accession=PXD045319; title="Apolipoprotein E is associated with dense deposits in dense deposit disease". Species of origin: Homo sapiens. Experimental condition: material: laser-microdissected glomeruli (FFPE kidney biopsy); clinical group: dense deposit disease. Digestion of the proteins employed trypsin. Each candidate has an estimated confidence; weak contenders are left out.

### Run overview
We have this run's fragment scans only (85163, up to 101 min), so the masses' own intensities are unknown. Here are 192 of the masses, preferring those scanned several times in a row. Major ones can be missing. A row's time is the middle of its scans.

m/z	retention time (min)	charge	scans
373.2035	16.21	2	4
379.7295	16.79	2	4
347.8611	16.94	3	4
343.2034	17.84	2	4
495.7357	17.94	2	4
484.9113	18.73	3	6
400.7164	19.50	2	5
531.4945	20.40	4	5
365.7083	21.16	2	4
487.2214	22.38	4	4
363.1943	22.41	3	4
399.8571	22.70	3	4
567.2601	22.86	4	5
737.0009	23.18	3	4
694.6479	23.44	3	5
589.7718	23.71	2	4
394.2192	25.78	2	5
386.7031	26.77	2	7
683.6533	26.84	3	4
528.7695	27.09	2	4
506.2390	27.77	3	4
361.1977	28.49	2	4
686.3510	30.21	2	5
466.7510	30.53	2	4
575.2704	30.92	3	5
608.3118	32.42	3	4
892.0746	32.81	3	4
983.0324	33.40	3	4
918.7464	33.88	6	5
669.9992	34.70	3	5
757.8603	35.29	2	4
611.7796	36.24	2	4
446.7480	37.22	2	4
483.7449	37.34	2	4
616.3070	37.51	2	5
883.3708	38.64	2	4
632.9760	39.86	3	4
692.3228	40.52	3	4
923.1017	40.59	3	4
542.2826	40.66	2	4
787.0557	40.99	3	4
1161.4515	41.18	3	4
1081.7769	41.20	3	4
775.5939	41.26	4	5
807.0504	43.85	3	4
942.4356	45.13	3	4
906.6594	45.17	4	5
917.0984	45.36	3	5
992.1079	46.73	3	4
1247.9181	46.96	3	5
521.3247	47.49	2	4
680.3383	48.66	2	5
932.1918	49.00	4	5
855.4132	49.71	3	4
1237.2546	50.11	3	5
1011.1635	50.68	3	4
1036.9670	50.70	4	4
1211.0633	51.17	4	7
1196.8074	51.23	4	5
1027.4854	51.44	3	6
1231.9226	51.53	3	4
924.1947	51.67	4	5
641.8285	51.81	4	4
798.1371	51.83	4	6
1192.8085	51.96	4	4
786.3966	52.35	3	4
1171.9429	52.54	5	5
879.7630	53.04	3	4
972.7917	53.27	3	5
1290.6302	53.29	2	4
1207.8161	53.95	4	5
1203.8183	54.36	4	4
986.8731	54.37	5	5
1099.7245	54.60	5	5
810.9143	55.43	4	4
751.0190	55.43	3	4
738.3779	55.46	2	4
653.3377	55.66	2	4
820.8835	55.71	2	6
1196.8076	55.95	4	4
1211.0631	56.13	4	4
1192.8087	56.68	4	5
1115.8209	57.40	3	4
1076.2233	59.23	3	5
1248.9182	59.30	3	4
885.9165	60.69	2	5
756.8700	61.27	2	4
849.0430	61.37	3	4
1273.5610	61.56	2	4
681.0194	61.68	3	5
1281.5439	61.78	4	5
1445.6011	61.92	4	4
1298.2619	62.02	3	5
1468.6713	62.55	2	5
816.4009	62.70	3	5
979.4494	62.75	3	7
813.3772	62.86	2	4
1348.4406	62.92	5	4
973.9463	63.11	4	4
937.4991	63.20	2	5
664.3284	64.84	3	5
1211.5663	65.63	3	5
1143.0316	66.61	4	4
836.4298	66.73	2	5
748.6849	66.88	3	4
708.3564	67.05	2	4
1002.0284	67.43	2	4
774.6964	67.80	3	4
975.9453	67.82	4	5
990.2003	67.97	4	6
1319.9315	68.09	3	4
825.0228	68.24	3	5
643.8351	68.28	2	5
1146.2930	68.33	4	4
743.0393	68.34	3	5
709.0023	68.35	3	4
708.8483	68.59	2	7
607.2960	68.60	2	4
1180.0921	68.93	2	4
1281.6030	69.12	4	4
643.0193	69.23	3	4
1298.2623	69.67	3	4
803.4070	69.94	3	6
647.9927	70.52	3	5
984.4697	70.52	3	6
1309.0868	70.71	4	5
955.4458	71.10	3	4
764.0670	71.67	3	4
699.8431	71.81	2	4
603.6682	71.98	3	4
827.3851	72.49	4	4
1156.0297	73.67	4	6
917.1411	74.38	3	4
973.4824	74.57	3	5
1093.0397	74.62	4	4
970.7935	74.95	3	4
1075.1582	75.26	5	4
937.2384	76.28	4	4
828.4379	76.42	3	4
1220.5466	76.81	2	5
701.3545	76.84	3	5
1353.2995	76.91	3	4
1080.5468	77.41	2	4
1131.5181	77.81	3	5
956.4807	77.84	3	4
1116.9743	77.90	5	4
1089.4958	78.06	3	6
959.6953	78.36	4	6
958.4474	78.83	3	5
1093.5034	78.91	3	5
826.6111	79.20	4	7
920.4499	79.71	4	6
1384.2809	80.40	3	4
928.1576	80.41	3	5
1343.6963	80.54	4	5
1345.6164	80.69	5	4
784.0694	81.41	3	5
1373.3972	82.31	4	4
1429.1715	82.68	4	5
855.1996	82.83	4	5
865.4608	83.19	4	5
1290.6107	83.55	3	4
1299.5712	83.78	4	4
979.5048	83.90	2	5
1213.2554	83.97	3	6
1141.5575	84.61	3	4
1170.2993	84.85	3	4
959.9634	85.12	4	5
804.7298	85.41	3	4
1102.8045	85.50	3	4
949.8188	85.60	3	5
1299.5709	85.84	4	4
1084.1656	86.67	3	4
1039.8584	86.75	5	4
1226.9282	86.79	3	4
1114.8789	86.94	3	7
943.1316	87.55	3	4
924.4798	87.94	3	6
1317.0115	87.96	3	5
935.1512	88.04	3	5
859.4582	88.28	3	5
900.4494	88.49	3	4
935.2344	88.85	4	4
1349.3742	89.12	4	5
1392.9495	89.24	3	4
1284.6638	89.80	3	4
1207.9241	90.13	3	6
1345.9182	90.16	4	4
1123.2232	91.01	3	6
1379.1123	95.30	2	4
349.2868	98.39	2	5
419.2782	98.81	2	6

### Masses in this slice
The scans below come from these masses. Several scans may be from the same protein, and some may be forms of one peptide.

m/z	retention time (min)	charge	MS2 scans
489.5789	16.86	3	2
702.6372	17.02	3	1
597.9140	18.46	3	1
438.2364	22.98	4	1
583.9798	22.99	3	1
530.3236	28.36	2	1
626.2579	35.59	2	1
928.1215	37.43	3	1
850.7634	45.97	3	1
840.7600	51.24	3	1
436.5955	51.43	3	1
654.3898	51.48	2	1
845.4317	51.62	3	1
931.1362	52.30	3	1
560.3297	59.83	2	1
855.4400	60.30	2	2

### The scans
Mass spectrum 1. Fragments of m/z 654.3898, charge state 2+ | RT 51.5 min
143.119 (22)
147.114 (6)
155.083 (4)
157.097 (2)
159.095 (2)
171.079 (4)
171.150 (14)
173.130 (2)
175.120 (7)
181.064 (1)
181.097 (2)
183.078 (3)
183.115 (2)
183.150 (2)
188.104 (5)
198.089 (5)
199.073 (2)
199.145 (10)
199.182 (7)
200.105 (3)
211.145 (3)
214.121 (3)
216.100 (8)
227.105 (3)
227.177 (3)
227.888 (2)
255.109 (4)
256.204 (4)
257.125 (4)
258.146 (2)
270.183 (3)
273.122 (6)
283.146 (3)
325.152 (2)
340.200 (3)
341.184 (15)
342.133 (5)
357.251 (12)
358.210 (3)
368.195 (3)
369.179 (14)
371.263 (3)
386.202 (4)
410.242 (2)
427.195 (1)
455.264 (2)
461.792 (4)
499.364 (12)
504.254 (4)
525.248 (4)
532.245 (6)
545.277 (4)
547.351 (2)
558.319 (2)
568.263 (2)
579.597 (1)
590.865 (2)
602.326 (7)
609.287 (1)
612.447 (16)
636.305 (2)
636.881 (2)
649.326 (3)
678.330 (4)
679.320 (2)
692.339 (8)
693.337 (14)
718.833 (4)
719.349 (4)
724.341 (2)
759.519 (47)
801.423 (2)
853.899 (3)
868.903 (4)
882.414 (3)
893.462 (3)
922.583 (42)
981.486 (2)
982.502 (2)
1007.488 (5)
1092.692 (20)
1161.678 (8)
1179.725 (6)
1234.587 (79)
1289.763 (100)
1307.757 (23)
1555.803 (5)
Ion assignments: y1 +K (147.114), y3 +PL (357.251), y4 +K(me) (499.364), y5 +I (612.447), y6 +F (759.519), y7 +Y (922.583), y7(2+) (461.792), y9 +GL (1092.692), y10 +S (1179.725), b2 +QS (216.100), b3 +G (273.122), b4 +L (386.202), b10 (1161.678), b2-H2O (198.089), b2-NH3 (199.073), b3-H2O (255.109), b4-H2O (368.195), b4-NH3 (369.179), b5-NH3 (532.245), b6-H2O (678.330), b6-NH3 (679.320), a2 (188.104), a4 (358.210), int(SGL) (258.146)
Top hit: QSGLYFIK(me)PLK, probability 90%

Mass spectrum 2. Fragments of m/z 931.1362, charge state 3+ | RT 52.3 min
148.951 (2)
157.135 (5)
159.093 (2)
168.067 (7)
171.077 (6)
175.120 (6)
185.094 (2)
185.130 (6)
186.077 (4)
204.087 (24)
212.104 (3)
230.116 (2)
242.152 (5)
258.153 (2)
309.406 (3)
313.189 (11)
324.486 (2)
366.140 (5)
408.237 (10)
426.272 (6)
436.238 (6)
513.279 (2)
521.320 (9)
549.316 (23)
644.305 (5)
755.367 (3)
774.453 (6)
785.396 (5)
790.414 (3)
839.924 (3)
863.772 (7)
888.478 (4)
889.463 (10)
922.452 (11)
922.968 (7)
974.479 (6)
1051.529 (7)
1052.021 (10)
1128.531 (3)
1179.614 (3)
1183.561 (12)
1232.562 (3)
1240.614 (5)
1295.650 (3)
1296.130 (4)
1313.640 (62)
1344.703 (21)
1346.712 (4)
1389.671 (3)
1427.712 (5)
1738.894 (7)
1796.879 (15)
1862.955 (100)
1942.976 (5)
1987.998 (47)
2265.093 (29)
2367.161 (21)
Ion assignments: y1 +R (175.120), y7 (774.453), y12 (1344.703), y18 (1987.998), y19(2+) +N (1051.529), y20 +Y (2265.093), y21(2+) +T (1183.561), b2 +AI (185.130), b3 +Q (313.189), b4 +L (426.272), y8-H2O(2+) (436.238), y23-NH3(2+) (1295.650), b10-NH3 (1128.531), a2 (157.135)
Top hit: AIQLTYNPDESSKPNMIDAATLK(fo)SR, probability 15% or AIQLTYNPDESSKPNMIDAATLKS(fo)R, probability 15% or AIQLTYNPDESSKPNMIDAAT(fo)LKSR, probability 10%
Localization is not certain.

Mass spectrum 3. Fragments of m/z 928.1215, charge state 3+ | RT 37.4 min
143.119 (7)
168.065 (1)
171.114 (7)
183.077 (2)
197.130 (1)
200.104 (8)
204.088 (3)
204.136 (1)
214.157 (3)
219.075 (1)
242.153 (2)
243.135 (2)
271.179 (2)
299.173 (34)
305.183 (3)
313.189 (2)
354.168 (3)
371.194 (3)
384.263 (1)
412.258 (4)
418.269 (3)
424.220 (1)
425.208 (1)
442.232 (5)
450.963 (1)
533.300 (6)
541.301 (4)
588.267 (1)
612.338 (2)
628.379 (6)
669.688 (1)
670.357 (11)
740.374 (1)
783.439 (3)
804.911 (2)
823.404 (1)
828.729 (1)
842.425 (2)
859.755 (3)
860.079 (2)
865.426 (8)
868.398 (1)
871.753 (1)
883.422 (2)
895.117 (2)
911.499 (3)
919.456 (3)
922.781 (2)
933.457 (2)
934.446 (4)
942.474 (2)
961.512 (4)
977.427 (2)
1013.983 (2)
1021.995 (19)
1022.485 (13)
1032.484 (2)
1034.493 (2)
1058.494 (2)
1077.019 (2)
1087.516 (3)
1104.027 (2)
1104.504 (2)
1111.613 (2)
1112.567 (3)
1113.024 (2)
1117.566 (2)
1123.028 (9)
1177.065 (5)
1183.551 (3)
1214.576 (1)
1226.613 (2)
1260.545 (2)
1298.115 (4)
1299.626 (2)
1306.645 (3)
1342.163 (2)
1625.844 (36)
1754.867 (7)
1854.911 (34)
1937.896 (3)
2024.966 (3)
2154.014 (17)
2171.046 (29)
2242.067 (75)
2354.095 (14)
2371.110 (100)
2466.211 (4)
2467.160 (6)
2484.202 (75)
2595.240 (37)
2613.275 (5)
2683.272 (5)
Ion assignments: y2 +GK (204.136), y3 +T (305.183), y4 +I (418.269), y5 +D (533.300), y6 +H (670.357), y7 +I (783.439), y8 +Q (911.499), y10 +TV (1111.613), y14 (1625.844), y15 +E (1754.867), y17(2+) +C(cam)Q (1021.995), y18 +Q (2171.046), y19 +A (2242.067), y20 +E (2371.110), y21 +L (2484.202), y22(2+) +Q (1306.645), y23 +A (2683.272), y23(2+) (1342.163), b2 +VA (171.114), b3 +Q (299.173), b4 +L (412.258), b5 +E (541.301), b6 +A (612.338), y14-NH3(2+) (804.911), y16-NH3(2+) (933.457), y17-H2O (2024.966), y18-NH3 (2154.014), y18-H2O(2+) (1077.019), y19-NH3(2+) (1113.024), y20-NH3 (2354.095), y20-H2O(2+) (1177.065), y21-H2O (2466.211), y21-NH3 (2467.160), y22-NH3 (2595.240), y22-NH3(2+) (1298.115), a2 (143.119), a3 (271.179), a4 (384.263), int(AQ) (200.104), int(QL-CO) (214.157), int(QL) (242.153), int(LE) (243.135), int(AQL) (313.189), int(QLE) (371.194), int(AQLE) (442.232)
Top hit: VAQLEAQC(cam)QEPC(cam)K(me)DTVQIHDITGK, probability 75% or VAQLEAQC(cam)QEPC(cam)KD(me)TVQIHDITGK, probability 10%
Localization is not certain.

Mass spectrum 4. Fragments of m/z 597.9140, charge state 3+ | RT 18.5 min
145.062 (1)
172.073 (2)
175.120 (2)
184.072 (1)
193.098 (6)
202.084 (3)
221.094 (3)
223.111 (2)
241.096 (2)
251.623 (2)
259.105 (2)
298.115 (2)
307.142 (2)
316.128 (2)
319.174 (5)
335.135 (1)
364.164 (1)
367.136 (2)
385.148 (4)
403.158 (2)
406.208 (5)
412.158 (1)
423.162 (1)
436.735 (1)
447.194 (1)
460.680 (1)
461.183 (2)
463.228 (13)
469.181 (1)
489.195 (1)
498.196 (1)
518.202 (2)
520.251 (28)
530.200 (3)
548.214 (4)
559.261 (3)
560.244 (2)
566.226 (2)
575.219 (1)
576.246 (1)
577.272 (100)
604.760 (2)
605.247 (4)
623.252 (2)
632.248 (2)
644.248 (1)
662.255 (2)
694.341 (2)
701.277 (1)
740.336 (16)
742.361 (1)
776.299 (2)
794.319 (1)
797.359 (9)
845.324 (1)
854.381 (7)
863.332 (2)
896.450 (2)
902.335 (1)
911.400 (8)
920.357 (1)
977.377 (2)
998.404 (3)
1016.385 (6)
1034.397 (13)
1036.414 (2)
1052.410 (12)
Ion assignments: y1 +R (175.120), y3 +GS (319.174), y4 +S (406.208), y5 +G (463.228), y6 +G (520.251), y7 +G (577.272), y8 +Y (740.336), y9 +G (797.359), y10 +G (854.381), y11 +G (911.400), b3 +GGS (202.084), b4 +G (259.105), b5 +G (316.128), b6 +S (403.158), b7 +Y (566.226), b8 +G (623.252), b11 +GGG (794.319), b15 (1052.410), y5-H2O(2+) (223.111), y6-H2O(2+) (251.623), y7-H2O (559.261), y7-NH3 (560.244), y11-H2O(2+) (447.194), y15-H2O(2+) (576.246), y16-H2O(2+) (604.760), y16-NH3(2+) (605.247), b3-H2O (184.072), b4-H2O (241.096), b5-H2O (298.115), b6-H2O (385.148), b7-H2O (548.214), b9-H2O (662.255), b11-H2O (776.299), b12-H2O (863.332), b13-H2O (920.357), b14-H2O (977.377), b15-H2O (1034.397), int(GS) (145.062), int(GGG) (172.073), int(YG-CO) (193.098), int(YG) (221.094), int(YGGG) (335.135)
Top hit: GGSGGSYGGGGSGGGYGGGSGSR, probability 99%

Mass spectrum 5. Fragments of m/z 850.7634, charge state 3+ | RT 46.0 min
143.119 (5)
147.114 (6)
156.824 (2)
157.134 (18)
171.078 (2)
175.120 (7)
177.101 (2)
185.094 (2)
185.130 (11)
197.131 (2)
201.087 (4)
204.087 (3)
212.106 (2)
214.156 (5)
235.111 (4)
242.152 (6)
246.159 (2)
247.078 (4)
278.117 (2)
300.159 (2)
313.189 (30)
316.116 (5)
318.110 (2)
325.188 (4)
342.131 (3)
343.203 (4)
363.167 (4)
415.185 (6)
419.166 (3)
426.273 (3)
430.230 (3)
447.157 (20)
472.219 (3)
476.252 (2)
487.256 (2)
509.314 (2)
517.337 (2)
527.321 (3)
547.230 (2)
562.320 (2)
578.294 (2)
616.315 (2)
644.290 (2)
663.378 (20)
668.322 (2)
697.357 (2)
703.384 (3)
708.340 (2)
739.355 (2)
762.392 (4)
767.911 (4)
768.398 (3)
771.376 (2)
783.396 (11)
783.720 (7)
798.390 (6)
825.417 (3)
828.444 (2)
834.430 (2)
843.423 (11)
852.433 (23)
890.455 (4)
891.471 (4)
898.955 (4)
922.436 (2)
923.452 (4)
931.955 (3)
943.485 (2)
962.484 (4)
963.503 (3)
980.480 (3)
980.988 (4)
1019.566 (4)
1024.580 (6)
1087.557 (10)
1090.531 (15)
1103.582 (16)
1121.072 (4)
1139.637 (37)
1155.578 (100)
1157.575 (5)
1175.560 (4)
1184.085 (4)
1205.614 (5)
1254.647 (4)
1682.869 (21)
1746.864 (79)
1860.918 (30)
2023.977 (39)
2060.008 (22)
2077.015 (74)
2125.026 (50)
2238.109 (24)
Ion assignments: no assignments
Top hit: no peptide assigned

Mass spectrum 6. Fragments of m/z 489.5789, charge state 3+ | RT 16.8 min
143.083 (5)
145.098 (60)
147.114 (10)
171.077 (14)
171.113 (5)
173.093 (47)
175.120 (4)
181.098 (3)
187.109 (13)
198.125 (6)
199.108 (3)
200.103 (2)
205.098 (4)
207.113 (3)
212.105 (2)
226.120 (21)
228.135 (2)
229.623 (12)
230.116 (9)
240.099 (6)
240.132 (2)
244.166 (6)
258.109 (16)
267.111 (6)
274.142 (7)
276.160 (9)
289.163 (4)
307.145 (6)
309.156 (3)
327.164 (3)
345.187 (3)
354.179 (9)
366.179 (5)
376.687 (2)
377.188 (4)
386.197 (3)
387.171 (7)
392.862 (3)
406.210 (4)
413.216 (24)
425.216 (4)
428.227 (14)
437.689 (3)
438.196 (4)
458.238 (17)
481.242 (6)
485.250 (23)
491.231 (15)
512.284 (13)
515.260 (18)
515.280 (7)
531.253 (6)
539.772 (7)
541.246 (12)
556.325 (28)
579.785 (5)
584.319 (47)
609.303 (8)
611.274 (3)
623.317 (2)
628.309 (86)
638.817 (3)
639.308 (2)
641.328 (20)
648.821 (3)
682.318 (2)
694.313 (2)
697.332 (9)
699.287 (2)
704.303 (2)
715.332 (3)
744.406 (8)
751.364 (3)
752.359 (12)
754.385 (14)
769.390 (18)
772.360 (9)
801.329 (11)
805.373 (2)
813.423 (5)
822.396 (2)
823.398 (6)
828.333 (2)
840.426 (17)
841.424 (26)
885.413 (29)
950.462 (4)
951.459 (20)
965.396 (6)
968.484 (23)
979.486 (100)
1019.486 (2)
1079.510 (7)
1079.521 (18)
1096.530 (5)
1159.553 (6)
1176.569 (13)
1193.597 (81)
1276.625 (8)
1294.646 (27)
Ion assignments: y1 +K (147.114), y2 +E (276.160), y3 +H (413.216), y3(2+) (207.113), y4 +V (512.284), y5 +E (641.328), y6 +Q (769.390), y7 +A (840.426), y8 +Q (968.484), y10 +PQ (1193.597), y11 +T (1294.646), b2 +TA (173.093), b3 +T (274.142), y5-H2O (623.317), y6-NH3 (752.359), y6-NH3(2+) (376.687), y7-NH3 (823.398), y8-NH3 (951.459), y9-NH3 (1079.510), y9-H2O(2+) (539.772), y10-NH3 (1176.569), y11-H2O (1276.625), y11-H2O(2+) (638.817), y11-NH3(2+) (639.308), b5-H2O (481.242), b6-H2O (609.303), a2 (145.098), int(PQQ) (354.179), int(EVH) (366.179), int(PQQA) (425.216), int(PQQAQE) (682.318)
Top hit: TATPQQAQEVHEK, probability 99%

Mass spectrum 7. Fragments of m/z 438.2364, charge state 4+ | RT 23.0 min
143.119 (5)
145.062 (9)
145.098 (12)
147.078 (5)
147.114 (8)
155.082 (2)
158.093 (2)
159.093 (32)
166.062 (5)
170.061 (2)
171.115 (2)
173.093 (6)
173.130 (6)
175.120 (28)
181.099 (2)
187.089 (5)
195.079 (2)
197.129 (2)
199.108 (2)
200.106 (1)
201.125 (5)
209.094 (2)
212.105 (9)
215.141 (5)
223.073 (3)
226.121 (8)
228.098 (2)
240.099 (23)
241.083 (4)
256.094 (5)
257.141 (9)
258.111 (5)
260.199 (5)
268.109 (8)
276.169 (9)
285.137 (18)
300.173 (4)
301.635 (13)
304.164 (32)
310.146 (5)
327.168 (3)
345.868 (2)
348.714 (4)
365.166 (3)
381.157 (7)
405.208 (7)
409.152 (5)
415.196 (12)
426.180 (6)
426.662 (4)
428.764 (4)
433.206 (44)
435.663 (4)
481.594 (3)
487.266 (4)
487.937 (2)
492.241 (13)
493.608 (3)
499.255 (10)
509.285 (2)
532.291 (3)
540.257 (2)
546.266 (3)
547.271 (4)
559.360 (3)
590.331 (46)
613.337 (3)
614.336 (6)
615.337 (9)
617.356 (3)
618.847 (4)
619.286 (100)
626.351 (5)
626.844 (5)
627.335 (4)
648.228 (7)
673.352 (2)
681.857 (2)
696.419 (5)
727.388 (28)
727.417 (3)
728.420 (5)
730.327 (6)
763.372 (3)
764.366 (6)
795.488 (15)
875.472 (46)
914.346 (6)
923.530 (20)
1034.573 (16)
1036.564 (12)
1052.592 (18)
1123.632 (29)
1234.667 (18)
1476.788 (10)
Against scan 6, the neutral mass is about 283.20 Da heavier. Recurring here: scan 6's b2. Shifted by that mass, divided by the ion's charge: scan 6's y2 to 559.360 (y4 here), y3 to 696.419 (y5 here), y3(2+) to 348.714 (y5(2+) here), y4 to 795.488 (y6 here), y6 to 1052.592 (y8 here).
Ion assignments: y1 +R (175.120), y4 +EK(me)L (559.360), y5 +H (696.419), y5(2+) (348.714), y6 +V (795.488), y8 +QE (1052.592), y9 +A (1123.632), y10(2+) +Q (626.351), b2 +TA (173.093), b5 +TPQ (499.255), y1-NH3 (158.093), y8-H2O (1034.573), y10-NH3 (1234.667), b2-H2O (155.082), a2 (145.098), precursor(2+) (875.472), int(TPQ) (327.168)
Top hit: TATPQQAQEVHEK(me)LR, probability 75% or TATPQQAQEVHE(me)KLR, probability 15%
Localization is not certain.

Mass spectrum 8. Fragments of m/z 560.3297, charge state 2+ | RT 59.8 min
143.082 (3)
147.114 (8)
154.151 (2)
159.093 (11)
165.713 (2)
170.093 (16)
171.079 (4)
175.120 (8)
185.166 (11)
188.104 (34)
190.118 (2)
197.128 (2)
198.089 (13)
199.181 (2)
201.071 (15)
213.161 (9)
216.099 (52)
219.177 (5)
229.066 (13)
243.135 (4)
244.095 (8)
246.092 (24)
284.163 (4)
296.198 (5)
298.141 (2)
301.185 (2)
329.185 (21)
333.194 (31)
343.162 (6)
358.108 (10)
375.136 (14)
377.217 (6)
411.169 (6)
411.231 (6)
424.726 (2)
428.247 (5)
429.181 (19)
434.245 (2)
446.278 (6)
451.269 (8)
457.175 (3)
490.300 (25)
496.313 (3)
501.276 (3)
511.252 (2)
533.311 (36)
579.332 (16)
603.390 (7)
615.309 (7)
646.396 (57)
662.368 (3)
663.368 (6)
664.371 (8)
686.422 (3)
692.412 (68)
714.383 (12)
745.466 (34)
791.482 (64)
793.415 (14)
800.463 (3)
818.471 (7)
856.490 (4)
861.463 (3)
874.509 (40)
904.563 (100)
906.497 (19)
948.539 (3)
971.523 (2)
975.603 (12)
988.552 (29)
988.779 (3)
Ion assignments: y1 +R (175.120), y3 +YL (451.269), y4 +Q (579.332), y5 +L (692.412), y6 +V (791.482), y7 +L (904.563), y8 +A (975.603), b2 +(cam)-SA (216.099), b3 +L (329.185), y3-NH3 (434.245), b2-H2O (198.089), a2 (188.104), a3 (301.185), int(LV-CO) (185.166), int(LV) (213.161)
Top hit: (cam)-SALVLQYLR, probability 80%

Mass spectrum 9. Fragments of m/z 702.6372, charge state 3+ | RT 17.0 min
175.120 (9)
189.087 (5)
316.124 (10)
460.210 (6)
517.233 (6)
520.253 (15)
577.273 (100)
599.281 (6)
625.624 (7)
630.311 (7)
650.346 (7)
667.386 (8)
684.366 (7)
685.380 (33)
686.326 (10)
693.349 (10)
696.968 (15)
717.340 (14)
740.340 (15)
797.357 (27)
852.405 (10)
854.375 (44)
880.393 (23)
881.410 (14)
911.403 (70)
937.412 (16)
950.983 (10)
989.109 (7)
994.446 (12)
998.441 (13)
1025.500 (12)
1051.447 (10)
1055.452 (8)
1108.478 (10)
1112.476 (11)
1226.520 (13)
Relative to scan 4, this peptide measures about 314.17 Da heavier. The peaks in common include scan 4's y1, y6, y7, y8, y9, y10 and y11. Shifted by that mass: scan 4's b6 to 717.340 (b9 here), b7 to 880.393 (b10 here), b8 to 937.412 (b11 here), b11 to 1108.478 (b14 here).
Ion assignments: y1 +R (175.120), y6 (520.253), y7 +G (577.273), y8 +Y (740.340), y9 +G (797.357), y10 +G (854.375), y11 +G (911.403), y12 +S (998.441), y13 +G (1055.452), y14 +G (1112.476), y16 +GG (1226.520), b9 (717.340), b10 +Y (880.393), b11 +G (937.412), b12 +G (994.446), b13 +G (1051.447), b14 +G (1108.478), b11-H2O(2+) (460.210), b13-H2O(2+) (517.233), a10 (852.405), precursor-NH3(3+) (696.968)
Top hit: GSR(me)GGSGGSYGGGGSGGGYGGGSGSR, probability 75%

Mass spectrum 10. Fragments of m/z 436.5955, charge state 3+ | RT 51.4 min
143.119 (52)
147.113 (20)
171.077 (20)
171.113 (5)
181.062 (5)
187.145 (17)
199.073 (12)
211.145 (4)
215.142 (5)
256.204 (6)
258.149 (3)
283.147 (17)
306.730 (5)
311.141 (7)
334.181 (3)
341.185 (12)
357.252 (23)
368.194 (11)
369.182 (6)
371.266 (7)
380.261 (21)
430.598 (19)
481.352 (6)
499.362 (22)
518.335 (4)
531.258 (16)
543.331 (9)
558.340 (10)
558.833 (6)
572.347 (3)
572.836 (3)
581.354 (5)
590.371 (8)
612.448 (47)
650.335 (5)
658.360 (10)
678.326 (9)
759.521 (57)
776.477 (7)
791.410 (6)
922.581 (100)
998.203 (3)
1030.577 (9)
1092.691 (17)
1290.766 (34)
The same neutral mass as scan 1, in a different charge state and at about the same time. Recurring here: scan 1's y1, y3, y4, y5, y6, y7 and y9.
Ion assignments: y1 +K (147.113), y3 +PL (357.252), y4 +K(me) (499.362), y5 +I (612.448), y5(2+) (306.730), y6 +F (759.521), y6(2+) (380.261), y7 +Y (922.581), y8(2+) +L (518.335), y9 +G (1092.691), y10(2+) +S (590.371), y4-H2O (481.352), y10-H2O(2+) (581.354), b2-NH3 (199.073), b4-H2O (368.194), b4-NH3 (369.182), b5-H2O (531.258), b6-H2O (678.326), b7-H2O (791.410), b9-H2O (1030.577), b10-NH3(2+) (572.836), precursor-H2O(3+) (430.598), int(GL-CO) (143.119), int(GL) (171.113), int(PL) (211.145), int(IK(me)) (256.204), int(SGL) (258.149), int(YF-CO) (283.147), int(YF) (311.141), int(GLY) (334.181)
Top hit: QSGLYFIK(me)PLK, probability 75% or QSGLYFIKPLK(me), probability 15%
Localization is not certain.

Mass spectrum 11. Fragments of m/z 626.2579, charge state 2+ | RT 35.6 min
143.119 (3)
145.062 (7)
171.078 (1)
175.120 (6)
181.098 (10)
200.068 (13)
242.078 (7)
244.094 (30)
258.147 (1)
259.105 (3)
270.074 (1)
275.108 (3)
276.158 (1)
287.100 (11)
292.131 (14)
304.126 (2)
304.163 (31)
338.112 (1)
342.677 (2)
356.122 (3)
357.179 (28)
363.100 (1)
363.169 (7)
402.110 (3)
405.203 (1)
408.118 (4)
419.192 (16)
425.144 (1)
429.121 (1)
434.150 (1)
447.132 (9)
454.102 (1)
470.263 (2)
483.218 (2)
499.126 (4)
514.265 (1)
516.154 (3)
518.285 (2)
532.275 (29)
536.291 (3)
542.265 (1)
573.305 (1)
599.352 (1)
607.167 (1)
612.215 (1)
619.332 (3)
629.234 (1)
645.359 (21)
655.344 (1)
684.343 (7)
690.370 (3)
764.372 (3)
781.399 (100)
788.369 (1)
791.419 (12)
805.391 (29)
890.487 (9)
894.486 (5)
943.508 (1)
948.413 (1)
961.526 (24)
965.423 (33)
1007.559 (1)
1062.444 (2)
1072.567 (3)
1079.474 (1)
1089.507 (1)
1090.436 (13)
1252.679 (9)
Ion assignments: y1 +R (175.120), y2 +E (304.163), y3 +D (419.192), y4 +L (532.275), y5 +I (645.359), y6 +C(cam) (805.391), y7 +C(cam) (965.423), y7(2+) (483.218), y8 +N (1079.474), b2 +(cam)-DN (287.100), b3 +C(cam) (447.132), b4 +C(cam) (607.167), y4-H2O (514.265), y6-NH3 (788.369), y8-NH3 (1062.444), b2-NH3 (270.074), b3-H2O (429.121), a1 (145.062), a2 (259.105)
Top hit: (cam)-DNC(cam)C(cam)ILDER, probability 85%

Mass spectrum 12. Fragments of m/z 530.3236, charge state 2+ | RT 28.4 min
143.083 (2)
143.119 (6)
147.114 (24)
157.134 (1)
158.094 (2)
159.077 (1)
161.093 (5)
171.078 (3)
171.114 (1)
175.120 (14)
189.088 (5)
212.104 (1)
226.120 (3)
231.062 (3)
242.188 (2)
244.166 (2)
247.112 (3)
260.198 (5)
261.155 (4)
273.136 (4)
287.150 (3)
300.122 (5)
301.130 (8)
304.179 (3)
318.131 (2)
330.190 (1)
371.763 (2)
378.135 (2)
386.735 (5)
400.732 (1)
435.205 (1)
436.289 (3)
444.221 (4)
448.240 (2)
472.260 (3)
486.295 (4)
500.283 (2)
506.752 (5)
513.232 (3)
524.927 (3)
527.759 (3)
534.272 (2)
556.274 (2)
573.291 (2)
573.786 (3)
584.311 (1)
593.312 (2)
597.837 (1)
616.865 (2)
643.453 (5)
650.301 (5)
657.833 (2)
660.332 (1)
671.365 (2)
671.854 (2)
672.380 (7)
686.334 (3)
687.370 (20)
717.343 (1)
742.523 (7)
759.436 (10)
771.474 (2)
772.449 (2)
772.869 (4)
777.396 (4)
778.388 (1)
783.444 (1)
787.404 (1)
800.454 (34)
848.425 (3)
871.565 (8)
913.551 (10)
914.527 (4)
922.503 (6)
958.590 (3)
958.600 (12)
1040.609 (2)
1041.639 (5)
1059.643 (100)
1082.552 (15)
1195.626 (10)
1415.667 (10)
Ion assignments: y1 +K (147.114), y2 +I (260.198), y5 +K(me)QL (643.453), y6 +V (742.523), y6(2+) (371.763), y7 +E (871.565), y7(2+) (436.289), y8 +S (958.590), b2 +TS (189.088), b3 +E (318.131), b6 +VK(me)Q (687.370), b7 +L (800.454), b7(2+) (400.732), y2-H2O (242.188), b2-H2O (171.078), b3-H2O (300.122), a2 (161.093), precursor (1059.643)
Top hit: TSEVK(me)QLIK, probability 90%

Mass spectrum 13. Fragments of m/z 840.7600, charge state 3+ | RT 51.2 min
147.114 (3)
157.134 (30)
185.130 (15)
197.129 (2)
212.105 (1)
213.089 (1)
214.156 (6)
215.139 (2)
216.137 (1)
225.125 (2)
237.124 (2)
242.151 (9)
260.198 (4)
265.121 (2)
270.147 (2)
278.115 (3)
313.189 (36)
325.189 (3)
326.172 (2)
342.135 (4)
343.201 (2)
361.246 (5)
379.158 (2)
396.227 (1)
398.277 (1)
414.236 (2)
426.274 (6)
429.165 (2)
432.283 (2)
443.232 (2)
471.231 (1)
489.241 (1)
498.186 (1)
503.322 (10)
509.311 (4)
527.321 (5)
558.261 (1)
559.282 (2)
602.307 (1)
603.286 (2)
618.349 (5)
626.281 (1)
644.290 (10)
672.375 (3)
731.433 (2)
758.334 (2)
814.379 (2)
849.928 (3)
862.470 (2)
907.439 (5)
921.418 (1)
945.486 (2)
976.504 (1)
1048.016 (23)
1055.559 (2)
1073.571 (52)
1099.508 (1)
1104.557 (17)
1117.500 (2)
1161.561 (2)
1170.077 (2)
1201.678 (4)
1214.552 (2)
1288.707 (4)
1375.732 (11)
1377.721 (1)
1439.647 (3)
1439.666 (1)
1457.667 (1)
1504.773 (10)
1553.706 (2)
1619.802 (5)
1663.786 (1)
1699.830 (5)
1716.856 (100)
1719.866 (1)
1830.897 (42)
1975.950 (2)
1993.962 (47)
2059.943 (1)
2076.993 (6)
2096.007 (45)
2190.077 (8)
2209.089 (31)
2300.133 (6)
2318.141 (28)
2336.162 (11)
Ion assignments: y1 +K (147.114), y2 +L (260.198), y3 +T (361.246), y4 +A (432.283), y5 +A (503.322), y6 +D (618.349), y7 +I (731.433), y8 +M (862.470), y10 +PN (1073.571), y12 +SK (1288.707), y13 +S (1375.732), y14 +E (1504.773), y15 +D (1619.802), y16 +P (1716.856), y17 +N (1830.897), y18 +Y (1993.962), y19(2+) +T (1048.016), y20(2+) +L (1104.557), y21 +Q (2336.162), b2 +AI (185.130), b3 +Q (313.189), b4 +L (426.274), b5 +T (527.321), y10-H2O (1055.559), y16-NH3 (1699.830), y16-H2O(2+) (849.928), y17-NH3(2+) (907.439), y18-H2O (1975.950), y19-H2O (2076.993), y20-H2O (2190.077), y21-H2O (2318.141), b5-H2O (509.311), b6-H2O (672.375), a2 (157.134), a4 (398.277), int(LT-H2O) (197.129), int(NP) (212.105), int(PD) (213.089), int(IQ-CO) (214.156), int(LT) (215.139), int(SK) (216.137), int(TY-CO) (237.124), int(IQ) (242.151), int(TY) (265.121), int(YN) (278.115), int(QLT-H2O) (325.189), int(QLT) (343.201), int(PDES) (429.165), int(PDESSK) (644.290)
Top hit: AIQLTYNPDESSKPNMIDAATLK, probability 99%

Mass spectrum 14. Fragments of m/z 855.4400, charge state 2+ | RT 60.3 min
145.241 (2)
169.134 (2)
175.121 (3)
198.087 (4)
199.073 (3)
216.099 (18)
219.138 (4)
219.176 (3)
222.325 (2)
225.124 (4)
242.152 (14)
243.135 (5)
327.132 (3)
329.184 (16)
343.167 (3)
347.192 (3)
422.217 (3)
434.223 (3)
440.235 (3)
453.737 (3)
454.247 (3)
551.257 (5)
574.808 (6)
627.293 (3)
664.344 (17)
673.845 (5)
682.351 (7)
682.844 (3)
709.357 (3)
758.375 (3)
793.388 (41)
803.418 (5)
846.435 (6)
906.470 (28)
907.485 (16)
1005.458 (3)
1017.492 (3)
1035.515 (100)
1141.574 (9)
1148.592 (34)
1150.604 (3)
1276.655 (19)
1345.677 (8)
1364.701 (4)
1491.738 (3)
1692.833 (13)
Ion assignments: y2 +LS (219.138), y3 +Q (347.192), y4 +S (434.223), b4 (422.217), b5 +E (551.257), b6 +L (664.344), b7 +E (793.388), b8 +I (906.470), b8(2+) (453.737), b9 +E (1035.515), b10 +L (1148.592), b10(2+) (574.808), b11 +Q (1276.655), b12(2+) +S (682.351), b13 +Q (1491.738), y3-H2O (329.184), b9-H2O (1017.492), b12-H2O (1345.677), b12-NH3(2+) (673.845), precursor-H2O(2+) (846.435), int(QS-H2O) (198.087), int(QS) (216.099), int(EL-H2O) (225.124), int(LQ) (242.152), int(EL) (243.135)
Top hit: HGVQELEIELQSQLS, probability 99%

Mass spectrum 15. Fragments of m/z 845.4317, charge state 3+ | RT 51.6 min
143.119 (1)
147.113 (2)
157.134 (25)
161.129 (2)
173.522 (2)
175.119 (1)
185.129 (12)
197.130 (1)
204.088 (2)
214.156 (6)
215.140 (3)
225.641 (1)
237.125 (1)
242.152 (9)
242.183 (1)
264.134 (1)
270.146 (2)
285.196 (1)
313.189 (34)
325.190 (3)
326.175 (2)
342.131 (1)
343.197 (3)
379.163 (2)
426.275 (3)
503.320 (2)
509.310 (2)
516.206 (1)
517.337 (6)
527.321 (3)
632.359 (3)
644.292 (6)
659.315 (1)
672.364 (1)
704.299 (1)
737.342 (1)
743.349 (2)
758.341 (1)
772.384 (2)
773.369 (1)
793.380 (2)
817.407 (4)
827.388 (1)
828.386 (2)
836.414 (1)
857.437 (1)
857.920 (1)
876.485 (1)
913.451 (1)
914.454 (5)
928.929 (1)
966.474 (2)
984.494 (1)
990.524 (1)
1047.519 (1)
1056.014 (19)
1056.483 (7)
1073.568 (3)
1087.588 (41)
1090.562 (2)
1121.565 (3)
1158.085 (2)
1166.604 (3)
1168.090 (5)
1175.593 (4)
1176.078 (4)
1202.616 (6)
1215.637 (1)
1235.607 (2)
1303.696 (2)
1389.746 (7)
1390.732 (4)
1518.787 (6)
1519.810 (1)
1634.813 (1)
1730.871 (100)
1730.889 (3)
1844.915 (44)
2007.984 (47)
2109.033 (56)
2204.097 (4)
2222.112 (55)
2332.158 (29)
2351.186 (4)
Ion assignments: no assignments
Top hit: no confident match

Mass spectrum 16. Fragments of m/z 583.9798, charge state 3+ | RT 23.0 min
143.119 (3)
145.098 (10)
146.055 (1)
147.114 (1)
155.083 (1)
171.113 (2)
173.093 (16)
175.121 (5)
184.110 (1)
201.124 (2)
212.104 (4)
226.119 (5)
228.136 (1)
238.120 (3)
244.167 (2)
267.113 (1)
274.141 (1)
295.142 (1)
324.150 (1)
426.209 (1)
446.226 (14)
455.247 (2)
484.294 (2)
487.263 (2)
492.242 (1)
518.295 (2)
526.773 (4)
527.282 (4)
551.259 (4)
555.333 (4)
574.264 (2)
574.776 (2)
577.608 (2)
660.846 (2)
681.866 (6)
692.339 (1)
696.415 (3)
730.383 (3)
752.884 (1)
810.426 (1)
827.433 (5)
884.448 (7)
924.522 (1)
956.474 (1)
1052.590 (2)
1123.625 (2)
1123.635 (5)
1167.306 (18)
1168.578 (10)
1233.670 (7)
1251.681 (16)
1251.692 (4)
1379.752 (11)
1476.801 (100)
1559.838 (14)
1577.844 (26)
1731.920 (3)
Against scan 6, this peptide measures about 283.20 Da heavier. Shared peaks include scan 6's b2 and b3. Shifted by that mass: scan 6's y3 to 696.415 (y5 here), y5 to 924.522 (y7 here), y6 to 1052.590 (y8 here), y7 to 1123.625 (y9 here), y8 to 1251.681 (y10 here).
Ion assignments: y1 +R (175.121), y5 (696.415), y7 +EV (924.522), y8 +Q (1052.590), y9 +A (1123.625), y10 +Q (1251.681), y11 +Q (1379.752), y12 +P (1476.801), y13 +T (1577.844), b2 +TA (173.093), b3 +T (274.141), y10-H2O (1233.670), y11-NH3(2+) (681.866), y12-NH3(2+) (730.383), y13-H2O (1559.838), b2-H2O (155.083), a2 (145.098), int(PQ) (226.119)
Top hit: TATPQQAQEVHEK(me)LR, probability 70% or TATPQQAQEVHE(me)KLR, probability 15%
Localization is not certain.

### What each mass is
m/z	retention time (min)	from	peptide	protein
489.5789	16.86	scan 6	TATPQQAQEVHEK	TPI1
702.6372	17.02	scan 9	GSR(me)GGSGGSYGGGGSGGGYGGGSGSR (uncertain)	KRT9 (or a close relative), a contaminant, if the peptide is right
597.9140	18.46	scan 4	GGSGGSYGGGGSGGGYGGGSGSR	KRT9 (or a close relative), a contaminant
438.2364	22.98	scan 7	TATPQQAQEVHEK(me)LR (site uncertain)	TPI1
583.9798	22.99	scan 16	TATPQQAQEVHEK(me)LR (site uncertain)	TPI1
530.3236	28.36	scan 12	TSEVK(me)QLIK	FGG
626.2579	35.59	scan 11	(cam)-DNC(cam)C(cam)ILDER	FGG
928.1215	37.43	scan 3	VAQLEAQC(cam)QEPC(cam)K(me)DTVQIHDITGK (site uncertain)	FGG
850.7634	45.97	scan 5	unassigned	-
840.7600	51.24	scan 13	AIQLTYNPDESSKPNMIDAATLK	FGG
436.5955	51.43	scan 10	QSGLYFIK(me)PLK (site uncertain)	FGG
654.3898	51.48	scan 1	QSGLYFIK(me)PLK	FGG
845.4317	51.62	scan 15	unassigned	-
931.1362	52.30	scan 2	AIQLTYNPDESSKPNMIDAATLK(fo)SR (only a guess)	FGG, if the peptide is right
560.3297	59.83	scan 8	(cam)-SALVLQYLR (uncertain)	F9, if the peptide is right
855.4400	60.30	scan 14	HGVQELEIELQSQLS	KRT9 (or a close relative), a contaminant

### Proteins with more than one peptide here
- Scans 1, 3, 10, 11, 12 and 13: 5 peptides of Fibrinogen gamma chain (FGG, P02679). These scans cover residues 32-40, 80-111, 154-177 and 189-199 of its 453 residues. Scan 2 may belong here too.
- Scans 4 and 14: 2 peptides of Keratin, type I cytoskeletal 9 (KRT9, P35527), a common contaminant. These scans cover residues 375-389 and 491-513 of its 623 residues. Scan 9 may belong here too.
- Scans 6, 7 and 16: 2 peptides of Triosephosphate isomerase (TPI1, P60174). These scans cover residues 176-190 of its 249 residues.